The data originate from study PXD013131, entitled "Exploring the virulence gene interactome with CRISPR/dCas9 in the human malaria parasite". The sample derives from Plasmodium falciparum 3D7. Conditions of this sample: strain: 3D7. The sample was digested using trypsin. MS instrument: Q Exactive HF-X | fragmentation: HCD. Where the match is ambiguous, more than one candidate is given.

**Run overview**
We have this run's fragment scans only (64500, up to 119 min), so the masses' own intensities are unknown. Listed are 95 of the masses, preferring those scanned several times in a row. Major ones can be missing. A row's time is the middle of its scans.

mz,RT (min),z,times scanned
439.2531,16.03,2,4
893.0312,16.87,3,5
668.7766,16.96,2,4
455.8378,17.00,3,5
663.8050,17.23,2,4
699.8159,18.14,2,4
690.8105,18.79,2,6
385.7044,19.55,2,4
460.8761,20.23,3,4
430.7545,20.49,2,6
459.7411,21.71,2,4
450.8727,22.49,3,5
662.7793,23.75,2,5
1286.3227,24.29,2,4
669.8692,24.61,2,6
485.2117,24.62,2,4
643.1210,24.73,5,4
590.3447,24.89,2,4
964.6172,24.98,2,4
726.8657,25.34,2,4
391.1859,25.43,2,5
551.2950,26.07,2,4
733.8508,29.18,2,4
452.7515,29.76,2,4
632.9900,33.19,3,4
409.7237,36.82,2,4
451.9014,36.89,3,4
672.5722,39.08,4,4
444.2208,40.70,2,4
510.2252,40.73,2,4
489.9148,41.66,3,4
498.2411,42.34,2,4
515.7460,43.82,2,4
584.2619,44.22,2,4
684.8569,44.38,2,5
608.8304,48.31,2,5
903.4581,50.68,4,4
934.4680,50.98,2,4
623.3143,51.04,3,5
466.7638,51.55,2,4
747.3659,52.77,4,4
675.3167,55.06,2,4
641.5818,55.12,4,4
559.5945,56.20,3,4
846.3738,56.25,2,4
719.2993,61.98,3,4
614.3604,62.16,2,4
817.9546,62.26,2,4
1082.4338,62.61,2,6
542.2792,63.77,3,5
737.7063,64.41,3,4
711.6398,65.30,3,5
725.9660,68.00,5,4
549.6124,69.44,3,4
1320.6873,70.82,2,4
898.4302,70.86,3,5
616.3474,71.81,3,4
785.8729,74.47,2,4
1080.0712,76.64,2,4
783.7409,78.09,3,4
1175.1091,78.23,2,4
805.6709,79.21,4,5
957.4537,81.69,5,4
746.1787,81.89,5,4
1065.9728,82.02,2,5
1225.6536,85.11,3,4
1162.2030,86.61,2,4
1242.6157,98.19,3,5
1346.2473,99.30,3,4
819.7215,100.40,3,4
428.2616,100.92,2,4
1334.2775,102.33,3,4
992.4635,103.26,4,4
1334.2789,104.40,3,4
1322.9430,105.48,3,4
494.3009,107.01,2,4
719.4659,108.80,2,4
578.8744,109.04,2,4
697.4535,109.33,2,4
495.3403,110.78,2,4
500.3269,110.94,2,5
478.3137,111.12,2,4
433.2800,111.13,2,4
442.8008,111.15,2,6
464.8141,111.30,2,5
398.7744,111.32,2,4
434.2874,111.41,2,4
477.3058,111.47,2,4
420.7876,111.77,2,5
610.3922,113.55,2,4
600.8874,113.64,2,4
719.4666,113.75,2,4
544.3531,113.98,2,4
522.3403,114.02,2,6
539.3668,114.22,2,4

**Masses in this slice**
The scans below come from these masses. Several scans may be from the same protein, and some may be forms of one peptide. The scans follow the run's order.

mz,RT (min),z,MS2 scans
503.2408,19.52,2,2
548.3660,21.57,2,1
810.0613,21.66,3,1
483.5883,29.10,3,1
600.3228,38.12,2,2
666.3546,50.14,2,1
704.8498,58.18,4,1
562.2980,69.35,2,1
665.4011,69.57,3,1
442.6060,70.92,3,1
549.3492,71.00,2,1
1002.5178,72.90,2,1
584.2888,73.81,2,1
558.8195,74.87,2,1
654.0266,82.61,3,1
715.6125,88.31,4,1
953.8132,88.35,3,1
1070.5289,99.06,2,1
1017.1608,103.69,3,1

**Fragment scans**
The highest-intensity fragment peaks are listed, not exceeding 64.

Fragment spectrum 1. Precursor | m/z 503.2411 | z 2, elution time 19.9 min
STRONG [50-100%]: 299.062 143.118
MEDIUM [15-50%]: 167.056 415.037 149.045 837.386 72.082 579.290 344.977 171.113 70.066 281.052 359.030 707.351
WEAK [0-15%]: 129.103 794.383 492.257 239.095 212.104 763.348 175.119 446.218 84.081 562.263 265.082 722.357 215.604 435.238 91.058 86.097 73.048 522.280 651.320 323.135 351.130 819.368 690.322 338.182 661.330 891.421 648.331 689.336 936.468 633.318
Labelled peaks: [(175.119, "y1"), (338.182, "y2"), (435.238, "y3"), (492.257, "y4"), (579.290, "y5"), (707.351, "y6"), (794.383, "y7"), (891.421, "y8"), (446.218, "y8^2"), (212.104, "b2"), (562.263, "y5-17"), (689.336, "y6-18"), (690.322, "y6-17"), (70.066, "immonium P")]
Possible identities: {"NPSQSGPYR": "near certain"}
Protein: Small exported membrane protein 1 (PF3D7_0702400, Q8IC43)

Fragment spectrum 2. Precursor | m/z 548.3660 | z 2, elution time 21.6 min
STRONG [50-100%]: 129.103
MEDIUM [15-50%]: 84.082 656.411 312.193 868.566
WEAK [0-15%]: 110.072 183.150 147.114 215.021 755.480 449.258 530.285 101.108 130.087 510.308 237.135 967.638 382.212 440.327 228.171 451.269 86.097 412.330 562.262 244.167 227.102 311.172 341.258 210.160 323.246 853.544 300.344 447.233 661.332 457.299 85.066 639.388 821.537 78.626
Labelled peaks: [(147.114, "y1"), (656.411, "y6"), (755.480, "y7"), (868.566, "y8"), (967.638, "y9"), (228.171, "b2"), (341.258, "b3"), (440.327, "b4"), (821.537, "b8"), (129.103, "y1-18"), (130.087, "y1-17"), (639.388, "y6-17"), (210.160, "b2-18"), (323.246, "b3-18"), (101.108, "a1"), (412.330, "a4"), (311.172, "internal PVN"), (382.212, "internal PVNA"), (510.308, "internal PVNAK"), (84.082, "immonium K-17"), (86.097, "immonium L/I")]
Possible identities: {"KVLVPVNAKK": "near certain"}
Protein: 60S ribosomal protein L6, putative (PF3D7_1338200, A0A5K1K8V8)

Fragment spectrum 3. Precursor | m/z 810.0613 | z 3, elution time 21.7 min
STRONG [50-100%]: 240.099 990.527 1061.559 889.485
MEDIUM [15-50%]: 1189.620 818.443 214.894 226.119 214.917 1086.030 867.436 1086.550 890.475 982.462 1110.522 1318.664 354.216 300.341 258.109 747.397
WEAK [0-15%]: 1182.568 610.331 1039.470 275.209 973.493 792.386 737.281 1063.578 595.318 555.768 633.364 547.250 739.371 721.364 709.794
Labelled peaks: [(275.209, "y2"), (633.364, "y5"), (747.397, "y6"), (818.443, "y7"), (889.485, "y8"), (990.527, "y9"), (1061.559, "y10"), (1189.620, "y12"), (595.318, "y12^2"), (1318.664, "y13"), (973.493, "y18^2"), (1086.030, "y20^2"), (258.109, "b2"), (739.371, "b6"), (867.436, "b7"), (1110.522, "b9"), (555.768, "b9^2"), (240.099, "b2-18"), (721.364, "b6-18"), (547.250, "b9-17^2"), (226.119, "internal QP"), (354.216, "internal PQK"), (610.331, "internal PQKQQ")]
Possible identities: {"[+42.0106]-SQPQKQQNEEGAATAANTQEKK": "near certain"}
Protein: Small exported membrane protein 1 (PF3D7_0702400, Q8IC43)

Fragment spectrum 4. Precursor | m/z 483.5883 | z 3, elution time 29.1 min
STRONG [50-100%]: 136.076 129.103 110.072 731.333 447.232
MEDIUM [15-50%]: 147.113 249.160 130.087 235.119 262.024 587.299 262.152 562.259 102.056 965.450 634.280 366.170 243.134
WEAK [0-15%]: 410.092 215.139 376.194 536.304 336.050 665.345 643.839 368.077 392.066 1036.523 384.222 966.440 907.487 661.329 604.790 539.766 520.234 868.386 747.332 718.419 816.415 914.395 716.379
Labelled peaks: [(262.152, "y2"), (520.234, "y4"), (634.280, "y5"), (731.333, "y6"), (366.170, "y6^2"), (868.386, "y7"), (965.450, "y8"), (539.766, "y9^2"), (718.419, "b6"), (102.056, "immonium E"), (110.072, "immonium H")]
Possible identities: {"KIELPHPNEESR": "near certain"}
Protein: 26S protease regulatory subunit 6A, putative (PF3D7_1130400, Q8II60)

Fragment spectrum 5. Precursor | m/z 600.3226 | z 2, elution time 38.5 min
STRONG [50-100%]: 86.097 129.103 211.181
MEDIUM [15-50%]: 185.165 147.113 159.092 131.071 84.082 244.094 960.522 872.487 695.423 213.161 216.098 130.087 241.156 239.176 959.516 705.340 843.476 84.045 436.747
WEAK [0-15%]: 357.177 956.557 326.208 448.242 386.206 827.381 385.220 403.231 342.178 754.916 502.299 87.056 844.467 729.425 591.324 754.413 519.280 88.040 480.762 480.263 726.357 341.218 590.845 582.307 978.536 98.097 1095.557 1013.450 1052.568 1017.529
Labelled peaks: [(147.113, "y1"), (403.231, "y3"), (502.299, "y4"), (729.425, "y6"), (843.476, "y7"), (956.557, "y8"), (244.094, "b2"), (357.177, "b3"), (129.103, "y1-18"), (130.087, "y1-17"), (385.220, "y3-18"), (386.206, "y3-17"), (87.056, "a1"), (216.098, "a2"), (591.324, "prec-18^2"), (341.218, "internal LVQ"), (342.178, "internal INN"), (84.045, "immonium E-18"), (84.082, "immonium K-17"), (86.097, "immonium L/I")]
Possible identities: {"NEINNLVQQK": "near certain"}
Protein: Protein transport protein YIF1, putative (PF3D7_0820500, Q8IB40)

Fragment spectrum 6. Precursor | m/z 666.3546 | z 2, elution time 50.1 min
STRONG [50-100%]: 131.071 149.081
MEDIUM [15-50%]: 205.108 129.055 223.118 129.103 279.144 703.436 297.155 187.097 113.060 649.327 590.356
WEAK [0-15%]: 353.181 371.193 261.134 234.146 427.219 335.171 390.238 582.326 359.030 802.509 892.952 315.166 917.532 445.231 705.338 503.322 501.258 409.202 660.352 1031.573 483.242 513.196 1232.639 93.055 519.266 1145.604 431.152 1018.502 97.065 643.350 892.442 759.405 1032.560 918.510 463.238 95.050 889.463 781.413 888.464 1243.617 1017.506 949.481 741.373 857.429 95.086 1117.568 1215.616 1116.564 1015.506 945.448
Labelled peaks: [(234.146, "y2"), (390.238, "y4"), (503.322, "y5"), (590.356, "y6"), (703.436, "y7"), (802.509, "y8"), (917.532, "y9"), (1031.573, "y10"), (1145.604, "y11"), (1232.639, "y12"), (129.103, "y1-18"), (1215.616, "y12-17"), (513.196, "b5-17")]
Possible identities: {"VSNNDVISLGVSK": "very likely"}
Protein: FHA domain-containing protein, putative (PF3D7_1133700, Q8II28)

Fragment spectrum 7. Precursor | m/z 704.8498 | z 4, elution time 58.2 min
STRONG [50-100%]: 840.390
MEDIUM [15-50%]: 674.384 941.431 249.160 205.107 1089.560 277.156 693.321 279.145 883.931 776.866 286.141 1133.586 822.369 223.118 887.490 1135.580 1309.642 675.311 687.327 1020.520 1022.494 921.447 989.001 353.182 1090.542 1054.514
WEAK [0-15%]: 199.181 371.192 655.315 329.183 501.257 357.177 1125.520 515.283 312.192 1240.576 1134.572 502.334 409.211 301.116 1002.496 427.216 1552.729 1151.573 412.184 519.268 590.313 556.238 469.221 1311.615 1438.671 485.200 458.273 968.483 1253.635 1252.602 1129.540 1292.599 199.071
Labelled peaks: [(502.334, "y4"), (674.384, "y6"), (887.490, "y8"), (1089.560, "y10"), (1252.602, "y11"), (1309.642, "y12"), (655.315, "y12^2"), (1438.671, "y13"), (1552.729, "y14"), (776.866, "y14^2"), (883.931, "y16^2"), (989.001, "y18^2"), (693.321, "b6"), (840.390, "b7"), (469.221, "b8^2"), (1151.573, "b10"), (329.183, "y6-17^2"), (1292.599, "y12-17"), (675.311, "b6-18"), (822.369, "b7-18"), (412.184, "b7-17^2"), (301.116, "internal NEG"), (312.192, "internal PIT"), (357.177, "internal INE")]
Possible identities: {"KNEYGTFPITINEGYSDNVGDNKLK": "near certain"}
Protein: Triose phosphate transporter (PF3D7_0508300, Q8I420)

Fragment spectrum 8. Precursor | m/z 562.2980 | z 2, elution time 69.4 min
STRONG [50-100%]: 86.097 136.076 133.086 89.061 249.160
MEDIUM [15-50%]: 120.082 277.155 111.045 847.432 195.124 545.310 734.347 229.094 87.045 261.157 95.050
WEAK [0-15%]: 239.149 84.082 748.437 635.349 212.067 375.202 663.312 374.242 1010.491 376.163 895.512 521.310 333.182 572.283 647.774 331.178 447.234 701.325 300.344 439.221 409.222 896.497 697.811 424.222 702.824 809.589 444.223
Labelled peaks: [(261.157, "y2"), (374.242, "y3"), (521.310, "y4"), (635.349, "y5"), (748.437, "y6"), (895.512, "y7"), (229.094, "b2"), (376.163, "b3"), (212.067, "b2-17"), (375.202, "internal NFL"), (84.082, "immonium K-17"), (86.097, "immonium L/I"), (120.082, "immonium F")]
Possible identities: {"NNFLNFLNK": "near certain"}
Protein: Debranching enzyme-associated ribonuclease, putative (PF3D7_1220400, Q8I5K9)

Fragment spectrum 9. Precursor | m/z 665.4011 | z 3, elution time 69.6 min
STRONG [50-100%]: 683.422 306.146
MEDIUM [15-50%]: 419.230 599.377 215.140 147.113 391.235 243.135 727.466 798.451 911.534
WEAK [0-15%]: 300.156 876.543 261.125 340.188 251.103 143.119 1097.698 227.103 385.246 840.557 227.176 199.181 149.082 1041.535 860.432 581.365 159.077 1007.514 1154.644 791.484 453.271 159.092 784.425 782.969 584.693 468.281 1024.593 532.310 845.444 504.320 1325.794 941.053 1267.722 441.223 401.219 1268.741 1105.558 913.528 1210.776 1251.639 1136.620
Labelled peaks: [(147.113, "y1"), (599.377, "y5"), (727.466, "y6"), (840.557, "y7"), (1097.698, "y10"), (1210.776, "y11"), (1325.794, "y12"), (791.484, "y14^2"), (876.543, "y16^2"), (584.693, "y16^3"), (941.053, "y17^2"), (243.135, "b2"), (300.156, "b3"), (784.425, "b7"), (1154.644, "b11"), (1267.722, "b12"), (581.365, "y5-18"), (782.969, "y14-17^2"), (1136.620, "b11-18"), (215.140, "a2"), (340.188, "internal PEI"), (453.271, "internal PEIL"), (468.281, "internal LKPE")]
Possible identities: {"LEGIQKDIGSLLKPEILK": "near certain"}
Protein: 60S ribosomal protein L6, putative (PF3D7_1338200, A0A5K1K8V8)

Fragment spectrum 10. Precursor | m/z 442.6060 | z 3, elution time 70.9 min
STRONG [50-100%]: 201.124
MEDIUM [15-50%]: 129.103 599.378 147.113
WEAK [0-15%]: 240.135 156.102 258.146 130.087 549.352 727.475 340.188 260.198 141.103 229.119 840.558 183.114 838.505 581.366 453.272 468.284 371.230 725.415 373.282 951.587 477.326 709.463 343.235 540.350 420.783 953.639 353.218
Relative to scan 9, this peptide measures about 668.39 Da lighter. The peaks in common include that scan's y1, y5, y6 and y7.
Labelled peaks: [(147.113, "y1"), (260.198, "y2"), (373.282, "y3"), (599.378, "y5"), (727.475, "y6"), (840.558, "y7"), (420.783, "y7^2"), (953.639, "y8"), (477.326, "y8^2"), (549.352, "y10^2"), (229.119, "b2"), (129.103, "y1-18"), (130.087, "y1-17"), (581.366, "y5-18"), (709.463, "y6-18"), (540.350, "y10-18^2"), (201.124, "a2"), (258.146, "a3"), (340.188, "internal PEI"), (371.230, "internal IGSL"), (453.272, "internal PEIL"), (468.284, "internal LKPE")]
Possible identities: {"DIGSLLKPEILK": "near certain"}
Protein: 60S ribosomal protein L6, putative (PF3D7_1338200, A0A5K1K8V8)

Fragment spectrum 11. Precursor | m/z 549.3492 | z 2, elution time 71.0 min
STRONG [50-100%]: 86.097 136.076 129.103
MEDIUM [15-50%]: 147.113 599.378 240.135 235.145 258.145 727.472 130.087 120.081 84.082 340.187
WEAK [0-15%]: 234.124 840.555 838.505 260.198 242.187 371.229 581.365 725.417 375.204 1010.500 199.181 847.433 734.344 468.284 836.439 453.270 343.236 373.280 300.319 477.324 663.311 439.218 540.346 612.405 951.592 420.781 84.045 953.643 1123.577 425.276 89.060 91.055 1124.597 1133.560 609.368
Relative to scan 10, this peptide measures about 228.11 Da lighter. The peaks in common include that scan's y2, y3, y5, y6, y7, y7^2, y8 and y8^2.
Labelled peaks: [(147.113, "y1"), (260.198, "y2"), (373.280, "y3"), (599.378, "y5"), (727.472, "y6"), (840.555, "y7"), (420.781, "y7^2"), (953.643, "y8"), (477.324, "y8^2"), (258.145, "b3"), (371.229, "b4"), (725.417, "b7"), (838.505, "b8"), (951.592, "b9"), (129.103, "y1-18"), (130.087, "y1-17"), (242.187, "y2-18"), (581.365, "y5-18"), (240.135, "b3-18"), (343.236, "a4"), (540.346, "prec-18^2"), (340.187, "internal PEI"), (453.270, "internal PEIL"), (468.284, "internal LKPE"), (84.045, "immonium E-18"), (84.082, "immonium K-17"), (86.097, "immonium L/I")]
Possible identities: {"GSLLKPEILK": "near certain"}
Protein: 60S ribosomal protein L6, putative (PF3D7_1338200, A0A5K1K8V8)

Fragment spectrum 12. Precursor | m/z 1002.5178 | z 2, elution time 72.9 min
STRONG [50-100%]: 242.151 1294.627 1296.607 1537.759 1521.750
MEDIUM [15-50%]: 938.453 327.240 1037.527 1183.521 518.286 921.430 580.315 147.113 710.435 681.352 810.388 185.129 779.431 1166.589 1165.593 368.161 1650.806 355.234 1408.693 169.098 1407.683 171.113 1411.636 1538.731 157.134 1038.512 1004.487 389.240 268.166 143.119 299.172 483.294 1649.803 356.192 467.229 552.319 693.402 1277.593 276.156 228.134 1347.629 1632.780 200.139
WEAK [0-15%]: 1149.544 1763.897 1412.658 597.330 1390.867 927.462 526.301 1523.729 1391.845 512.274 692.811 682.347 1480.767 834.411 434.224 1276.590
Labelled peaks: [(147.113, "y1"), (276.156, "y2"), (389.240, "y3"), (518.286, "y4"), (681.352, "y5"), (810.388, "y6"), (938.453, "y7"), (1037.527, "y8"), (1165.593, "y9"), (1294.627, "y10"), (1407.683, "y11"), (1521.750, "y12"), (1649.803, "y13"), (185.129, "b2"), (242.151, "b3"), (355.234, "b4"), (483.294, "b5"), (597.330, "b6"), (921.430, "y7-17"), (1276.590, "y10-18"), (1277.593, "y10-17"), (1632.780, "y13-17"), (580.315, "b6-17"), (693.402, "b7-17"), (157.134, "a2"), (327.240, "a4"), (143.119, "internal LG-28"), (171.113, "internal LG"), (200.139, "internal NI-28"), (228.134, "internal NI"), (299.172, "internal GLQ"), (356.192, "internal LQN"), (1166.589, "y9 iso1"), (1408.693, "y11 iso1"), (1650.806, "y13 iso1")]
Possible identities: {"ALGLQNIEQVQEYEIEK": "near certain"}
Protein: Transcriptional coactivator ADA2 (PF3D7_1014600, Q8IJP9)

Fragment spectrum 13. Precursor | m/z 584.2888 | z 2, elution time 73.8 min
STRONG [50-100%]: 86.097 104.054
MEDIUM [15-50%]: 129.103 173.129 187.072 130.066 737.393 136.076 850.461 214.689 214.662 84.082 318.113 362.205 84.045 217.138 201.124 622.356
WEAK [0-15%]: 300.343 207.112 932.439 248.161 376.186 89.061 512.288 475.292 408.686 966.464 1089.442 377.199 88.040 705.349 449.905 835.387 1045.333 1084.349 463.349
Labelled peaks: [(248.161, "y2"), (362.205, "y3"), (475.292, "y4"), (622.356, "y5"), (737.393, "y6"), (850.461, "y7"), (187.072, "b2"), (318.113, "b3"), (129.103, "y1-18"), (88.040, "a1"), (376.186, "internal LDF"), (84.082, "immonium K-17"), (86.097, "immonium L/I"), (104.054, "immonium M")]
Possible identities: {"DAMLDFINTK": "near certain"}
Protein: Myosin-A (Q9U3U9)

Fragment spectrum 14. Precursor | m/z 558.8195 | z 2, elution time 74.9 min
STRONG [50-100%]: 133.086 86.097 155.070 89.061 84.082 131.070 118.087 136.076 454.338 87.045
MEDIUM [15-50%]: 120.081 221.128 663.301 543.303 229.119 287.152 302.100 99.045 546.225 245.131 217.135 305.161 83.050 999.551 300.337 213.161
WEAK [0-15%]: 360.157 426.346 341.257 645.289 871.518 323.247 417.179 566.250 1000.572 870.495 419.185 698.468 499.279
Labelled peaks: [(118.087, "y1"), (419.185, "y4"), (566.250, "y5"), (663.301, "y6"), (341.257, "b3"), (454.338, "b4"), (698.468, "b6"), (870.495, "b8"), (999.551, "b9"), (229.119, "y2-18"), (645.289, "y6-18"), (323.247, "b3-18"), (426.346, "a4"), (302.100, "internal N[+0.9840]GE"), (360.157, "internal PFN[+0.9840]"), (417.179, "internal PFN[+0.9840]G"), (546.225, "internal PFN[+0.9840]GE"), (84.082, "immonium K-17"), (86.097, "immonium L/I"), (120.081, "immonium F")]
Possible identities: {"KLVLPFN[+0.9840]GEV": "very likely"}
Protein: ER lumen protein-retaining receptor (ERD2, Q76NM1)

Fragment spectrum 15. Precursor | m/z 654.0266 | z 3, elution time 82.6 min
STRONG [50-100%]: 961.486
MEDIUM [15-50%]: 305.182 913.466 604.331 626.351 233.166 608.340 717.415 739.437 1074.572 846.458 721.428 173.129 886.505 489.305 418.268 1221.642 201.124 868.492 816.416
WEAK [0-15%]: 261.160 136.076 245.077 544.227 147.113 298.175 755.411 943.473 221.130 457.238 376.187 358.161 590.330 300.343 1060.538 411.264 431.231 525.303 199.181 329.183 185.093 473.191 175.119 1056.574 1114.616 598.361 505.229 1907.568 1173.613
Labelled peaks: [(147.113, "y1"), (305.182, "y3"), (418.268, "y4"), (489.305, "y5"), (604.331, "y6"), (717.415, "y7"), (846.458, "y8"), (961.486, "y9"), (1074.572, "y10"), (1221.642, "y11"), (329.183, "b3"), (626.351, "b6"), (739.437, "b7"), (886.505, "b8"), (1114.616, "b10"), (201.124, "y4-17^2"), (943.473, "y9-18"), (608.340, "b6-18"), (721.428, "b7-18"), (868.492, "b8-18"), (598.361, "a6"), (185.093, "internal AP[+15.9949]"), (233.166, "internal IF-28"), (245.077, "internal DE"), (261.160, "internal IF"), (298.175, "internal P[+15.9949]AI"), (358.161, "internal IDE"), (376.187, "internal FID"), (411.264, "internal P[+15.9949]AII"), (473.191, "internal DELD"), (505.229, "internal FIDE")]
Possible identities: {"EKAP[+15.9949]AIIFIDELDAIGTK": "likely"}
Protein: 26S protease regulatory subunit 6A, putative (PF3D7_1130400, Q8II60), if the peptide is right

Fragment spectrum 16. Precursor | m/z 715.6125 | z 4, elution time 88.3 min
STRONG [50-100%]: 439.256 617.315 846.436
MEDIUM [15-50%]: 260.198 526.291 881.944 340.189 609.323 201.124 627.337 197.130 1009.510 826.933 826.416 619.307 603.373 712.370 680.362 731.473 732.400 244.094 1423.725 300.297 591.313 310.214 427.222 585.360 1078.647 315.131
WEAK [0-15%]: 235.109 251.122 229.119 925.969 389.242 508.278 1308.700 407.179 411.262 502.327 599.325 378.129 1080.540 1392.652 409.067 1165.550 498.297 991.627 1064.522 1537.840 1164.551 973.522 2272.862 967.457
Labelled peaks: [(260.198, "y2"), (389.242, "y3"), (502.327, "y4"), (603.373, "y5"), (731.473, "y6"), (991.627, "y8"), (1078.647, "y9"), (1308.700, "y11"), (1423.725, "y12"), (712.370, "y12^2"), (826.416, "y14^2"), (925.969, "y16^2"), (1064.522, "y18^2"), (619.307, "b5"), (732.400, "b6"), (846.436, "b7"), (1009.510, "b8"), (1080.540, "b9"), (585.360, "y5-18"), (881.944, "y15-17^2"), (340.189, "b3-17"), (591.313, "a5"), (201.124, "internal DI-28"), (229.119, "internal DI"), (235.109, "internal YA"), (244.094, "internal QD"), (315.131, "internal AQD"), (378.129, "internal DDF")]
Possible identities: {"LKDDFLNYAQDIDDDSFIKTLEIK": "near certain"}
Protein: 60S ribosomal protein L6, putative (PF3D7_1338200, A0A5K1K8V8)

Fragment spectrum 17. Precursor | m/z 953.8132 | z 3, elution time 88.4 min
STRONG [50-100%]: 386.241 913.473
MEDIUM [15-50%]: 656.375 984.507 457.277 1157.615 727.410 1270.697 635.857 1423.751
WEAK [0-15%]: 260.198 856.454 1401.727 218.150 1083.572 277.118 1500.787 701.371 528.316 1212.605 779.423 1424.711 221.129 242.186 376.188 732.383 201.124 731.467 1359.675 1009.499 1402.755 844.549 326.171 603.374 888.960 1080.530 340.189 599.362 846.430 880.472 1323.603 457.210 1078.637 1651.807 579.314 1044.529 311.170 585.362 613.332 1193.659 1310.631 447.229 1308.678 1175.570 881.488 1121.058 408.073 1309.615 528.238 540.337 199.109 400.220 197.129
The same neutral mass as scan 16, at another charge and at about the same time. The peaks in common include scan 16's b8, b9, y2, y5, y6, y9, y11 and y12.
Labelled peaks: [(260.198, "y2"), (603.374, "y5"), (731.467, "y6"), (844.549, "y7"), (1078.637, "y9"), (1193.659, "y10"), (1308.678, "y11"), (1423.751, "y12"), (1651.807, "y14"), (1121.058, "y19^2"), (1309.615, "y22^2"), (242.186, "b2"), (732.383, "b6"), (846.430, "b7"), (1009.499, "b8"), (1080.530, "b9"), (1323.603, "b11"), (585.362, "y5-18"), (340.189, "b3-17")]
Possible identities: {"LKDDFLNYAQDIDDDSFIKTLEIK": "near certain"}
Protein: 60S ribosomal protein L6, putative (PF3D7_1338200, A0A5K1K8V8)

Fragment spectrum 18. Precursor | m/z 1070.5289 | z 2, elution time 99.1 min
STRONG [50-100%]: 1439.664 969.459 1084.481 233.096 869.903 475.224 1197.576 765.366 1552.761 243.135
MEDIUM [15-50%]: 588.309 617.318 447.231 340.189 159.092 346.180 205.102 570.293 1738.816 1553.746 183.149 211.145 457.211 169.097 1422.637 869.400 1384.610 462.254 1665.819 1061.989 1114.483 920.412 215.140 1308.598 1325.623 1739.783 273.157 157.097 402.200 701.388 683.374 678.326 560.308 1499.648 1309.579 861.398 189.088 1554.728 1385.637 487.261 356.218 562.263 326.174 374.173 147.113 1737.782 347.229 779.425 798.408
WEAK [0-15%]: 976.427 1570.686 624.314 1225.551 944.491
Labelled peaks: [(147.113, "y1"), (347.229, "y3"), (462.254, "y4"), (678.326, "y6"), (765.366, "y7"), (969.459, "y9"), (1084.481, "y10"), (1197.576, "y11"), (1325.623, "y12"), (1439.664, "y13"), (1552.761, "y14"), (1665.819, "y15"), (233.096, "b2"), (346.180, "b3"), (475.224, "b4"), (588.309, "b5"), (701.388, "b6"), (1308.598, "y12-17"), (1422.637, "y13-17"), (457.211, "b4-18"), (570.293, "b5-18"), (683.374, "b6-18"), (798.408, "b7-17"), (205.102, "a2"), (447.231, "a4"), (189.088, "internal ST"), (215.140, "internal LE-28"), (243.135, "internal LE"), (356.218, "internal LEL"), (374.173, "internal MLE"), (487.261, "internal MLEL")]
Possible identities: {"TMLELLNQLDGFSTDDTVK": "near certain"}
Protein: 26S protease regulatory subunit 6A, putative (PF3D7_1130400, Q8II60)

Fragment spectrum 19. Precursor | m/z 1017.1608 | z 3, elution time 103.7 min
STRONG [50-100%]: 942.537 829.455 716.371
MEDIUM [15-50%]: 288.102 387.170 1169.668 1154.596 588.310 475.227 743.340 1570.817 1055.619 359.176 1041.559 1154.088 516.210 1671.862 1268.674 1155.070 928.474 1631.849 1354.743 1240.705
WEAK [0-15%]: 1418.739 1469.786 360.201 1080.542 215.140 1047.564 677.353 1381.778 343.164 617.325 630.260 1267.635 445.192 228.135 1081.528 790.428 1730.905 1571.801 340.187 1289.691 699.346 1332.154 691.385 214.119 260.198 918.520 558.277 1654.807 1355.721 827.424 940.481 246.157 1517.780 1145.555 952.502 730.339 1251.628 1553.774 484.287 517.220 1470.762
Labelled peaks: [(260.198, "y2"), (677.353, "y6"), (790.428, "y7"), (918.520, "y8"), (1047.564, "y9"), (1289.691, "y11"), (1418.739, "y12"), (1517.780, "y13"), (1631.849, "y14"), (1730.905, "y15"), (1080.542, "y19^2"), (1154.088, "y20^2"), (1267.635, "y22^2"), (1332.154, "y23^2"), (288.102, "b2"), (387.170, "b3"), (516.210, "b4"), (630.260, "b5"), (743.340, "b6"), (1145.555, "y20-17^2"), (359.176, "a3"), (343.164, "internal NVE"), (1154.596, "y20^2 iso1")]
Possible identities: {"[+42.0106]-MNVENIFGNEEVNVEEIEKLSNSEIK": "near certain"}
Protein: 26S protease regulatory subunit 6A, putative (PF3D7_1130400, Q8II60)

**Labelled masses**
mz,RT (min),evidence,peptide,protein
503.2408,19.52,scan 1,NPSQSGPYR,Small exported membrane protein 1 (Q8IC43)
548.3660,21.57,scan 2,KVLVPVNAKK,"60S ribosomal protein L6, putative (A0A5K1K8V8)"
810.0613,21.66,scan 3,[+42.0106]-SQPQKQQNEEGAATAANTQEKK,Small exported membrane protein 1 (Q8IC43)
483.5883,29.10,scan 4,KIELPHPNEESR,"26S protease regulatory subunit 6A, putative (Q8II60)"
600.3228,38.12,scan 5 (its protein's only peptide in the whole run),NEINNLVQQK,"Protein transport protein YIF1, putative (Q8IB40) (rests on one peptide)"
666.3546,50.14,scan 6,VSNNDVISLGVSK,"FHA domain-containing protein, putative (Q8II28)"
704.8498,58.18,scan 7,KNEYGTFPITINEGYSDNVGDNKLK,Triose phosphate transporter (Q8I420)
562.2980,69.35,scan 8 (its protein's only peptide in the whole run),NNFLNFLNK,"Debranching enzyme-associated ribonuclease, putative (Q8I5K9) (rests on one peptide)"
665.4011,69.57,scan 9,LEGIQKDIGSLLKPEILK,"60S ribosomal protein L6, putative (A0A5K1K8V8)"
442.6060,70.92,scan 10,DIGSLLKPEILK,"60S ribosomal protein L6, putative (A0A5K1K8V8)"
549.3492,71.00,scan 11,GSLLKPEILK,"60S ribosomal protein L6, putative (A0A5K1K8V8)"
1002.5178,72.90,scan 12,ALGLQNIEQVQEYEIEK,Transcriptional coactivator ADA2 (Q8IJP9)
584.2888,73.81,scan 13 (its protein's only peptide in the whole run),DAMLDFINTK,Myosin-A (Q9U3U9) (rests on one peptide)
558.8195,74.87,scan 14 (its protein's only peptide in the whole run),KLVLPFN[+0.9840]GEV,ERD2 (rests on one peptide)
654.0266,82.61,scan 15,EKAP[+15.9949]AIIFIDELDAIGTK (uncertain),"26S protease regulatory subunit 6A, putative (Q8II60), if the peptide is right"
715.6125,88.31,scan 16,LKDDFLNYAQDIDDDSFIKTLEIK,"60S ribosomal protein L6, putative (A0A5K1K8V8)"
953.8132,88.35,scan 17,LKDDFLNYAQDIDDDSFIKTLEIK,"60S ribosomal protein L6, putative (A0A5K1K8V8)"
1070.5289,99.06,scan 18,TMLELLNQLDGFSTDDTVK,"26S protease regulatory subunit 6A, putative (Q8II60)"
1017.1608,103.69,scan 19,[+42.0106]-MNVENIFGNEEVNVEEIEKLSNSEIK,"26S protease regulatory subunit 6A, putative (Q8II60)"

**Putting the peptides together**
- Scans 1 and 3: 2 peptides of Small exported membrane protein 1 (PF3D7_0702400, Q8IC43). These scans cover residues 2-23 and 29-37 of its 123 residues.
- Scans 2, 9, 10, 11, 16 and 17: 5 peptides of 60S ribosomal protein L6, putative (PF3D7_1338200, A0A5K1K8V8). These scans cover residues 18-27, 120-143 and 179-196 of its 221 residues.
- Scans 4, 18 and 19: 3 peptides of 26S protease regulatory subunit 6A, putative (PF3D7_1130400, Q8II60). These scans cover residues 1-26, 309-327 and 351-362 of its 439 residues. Scan 15 may belong here too.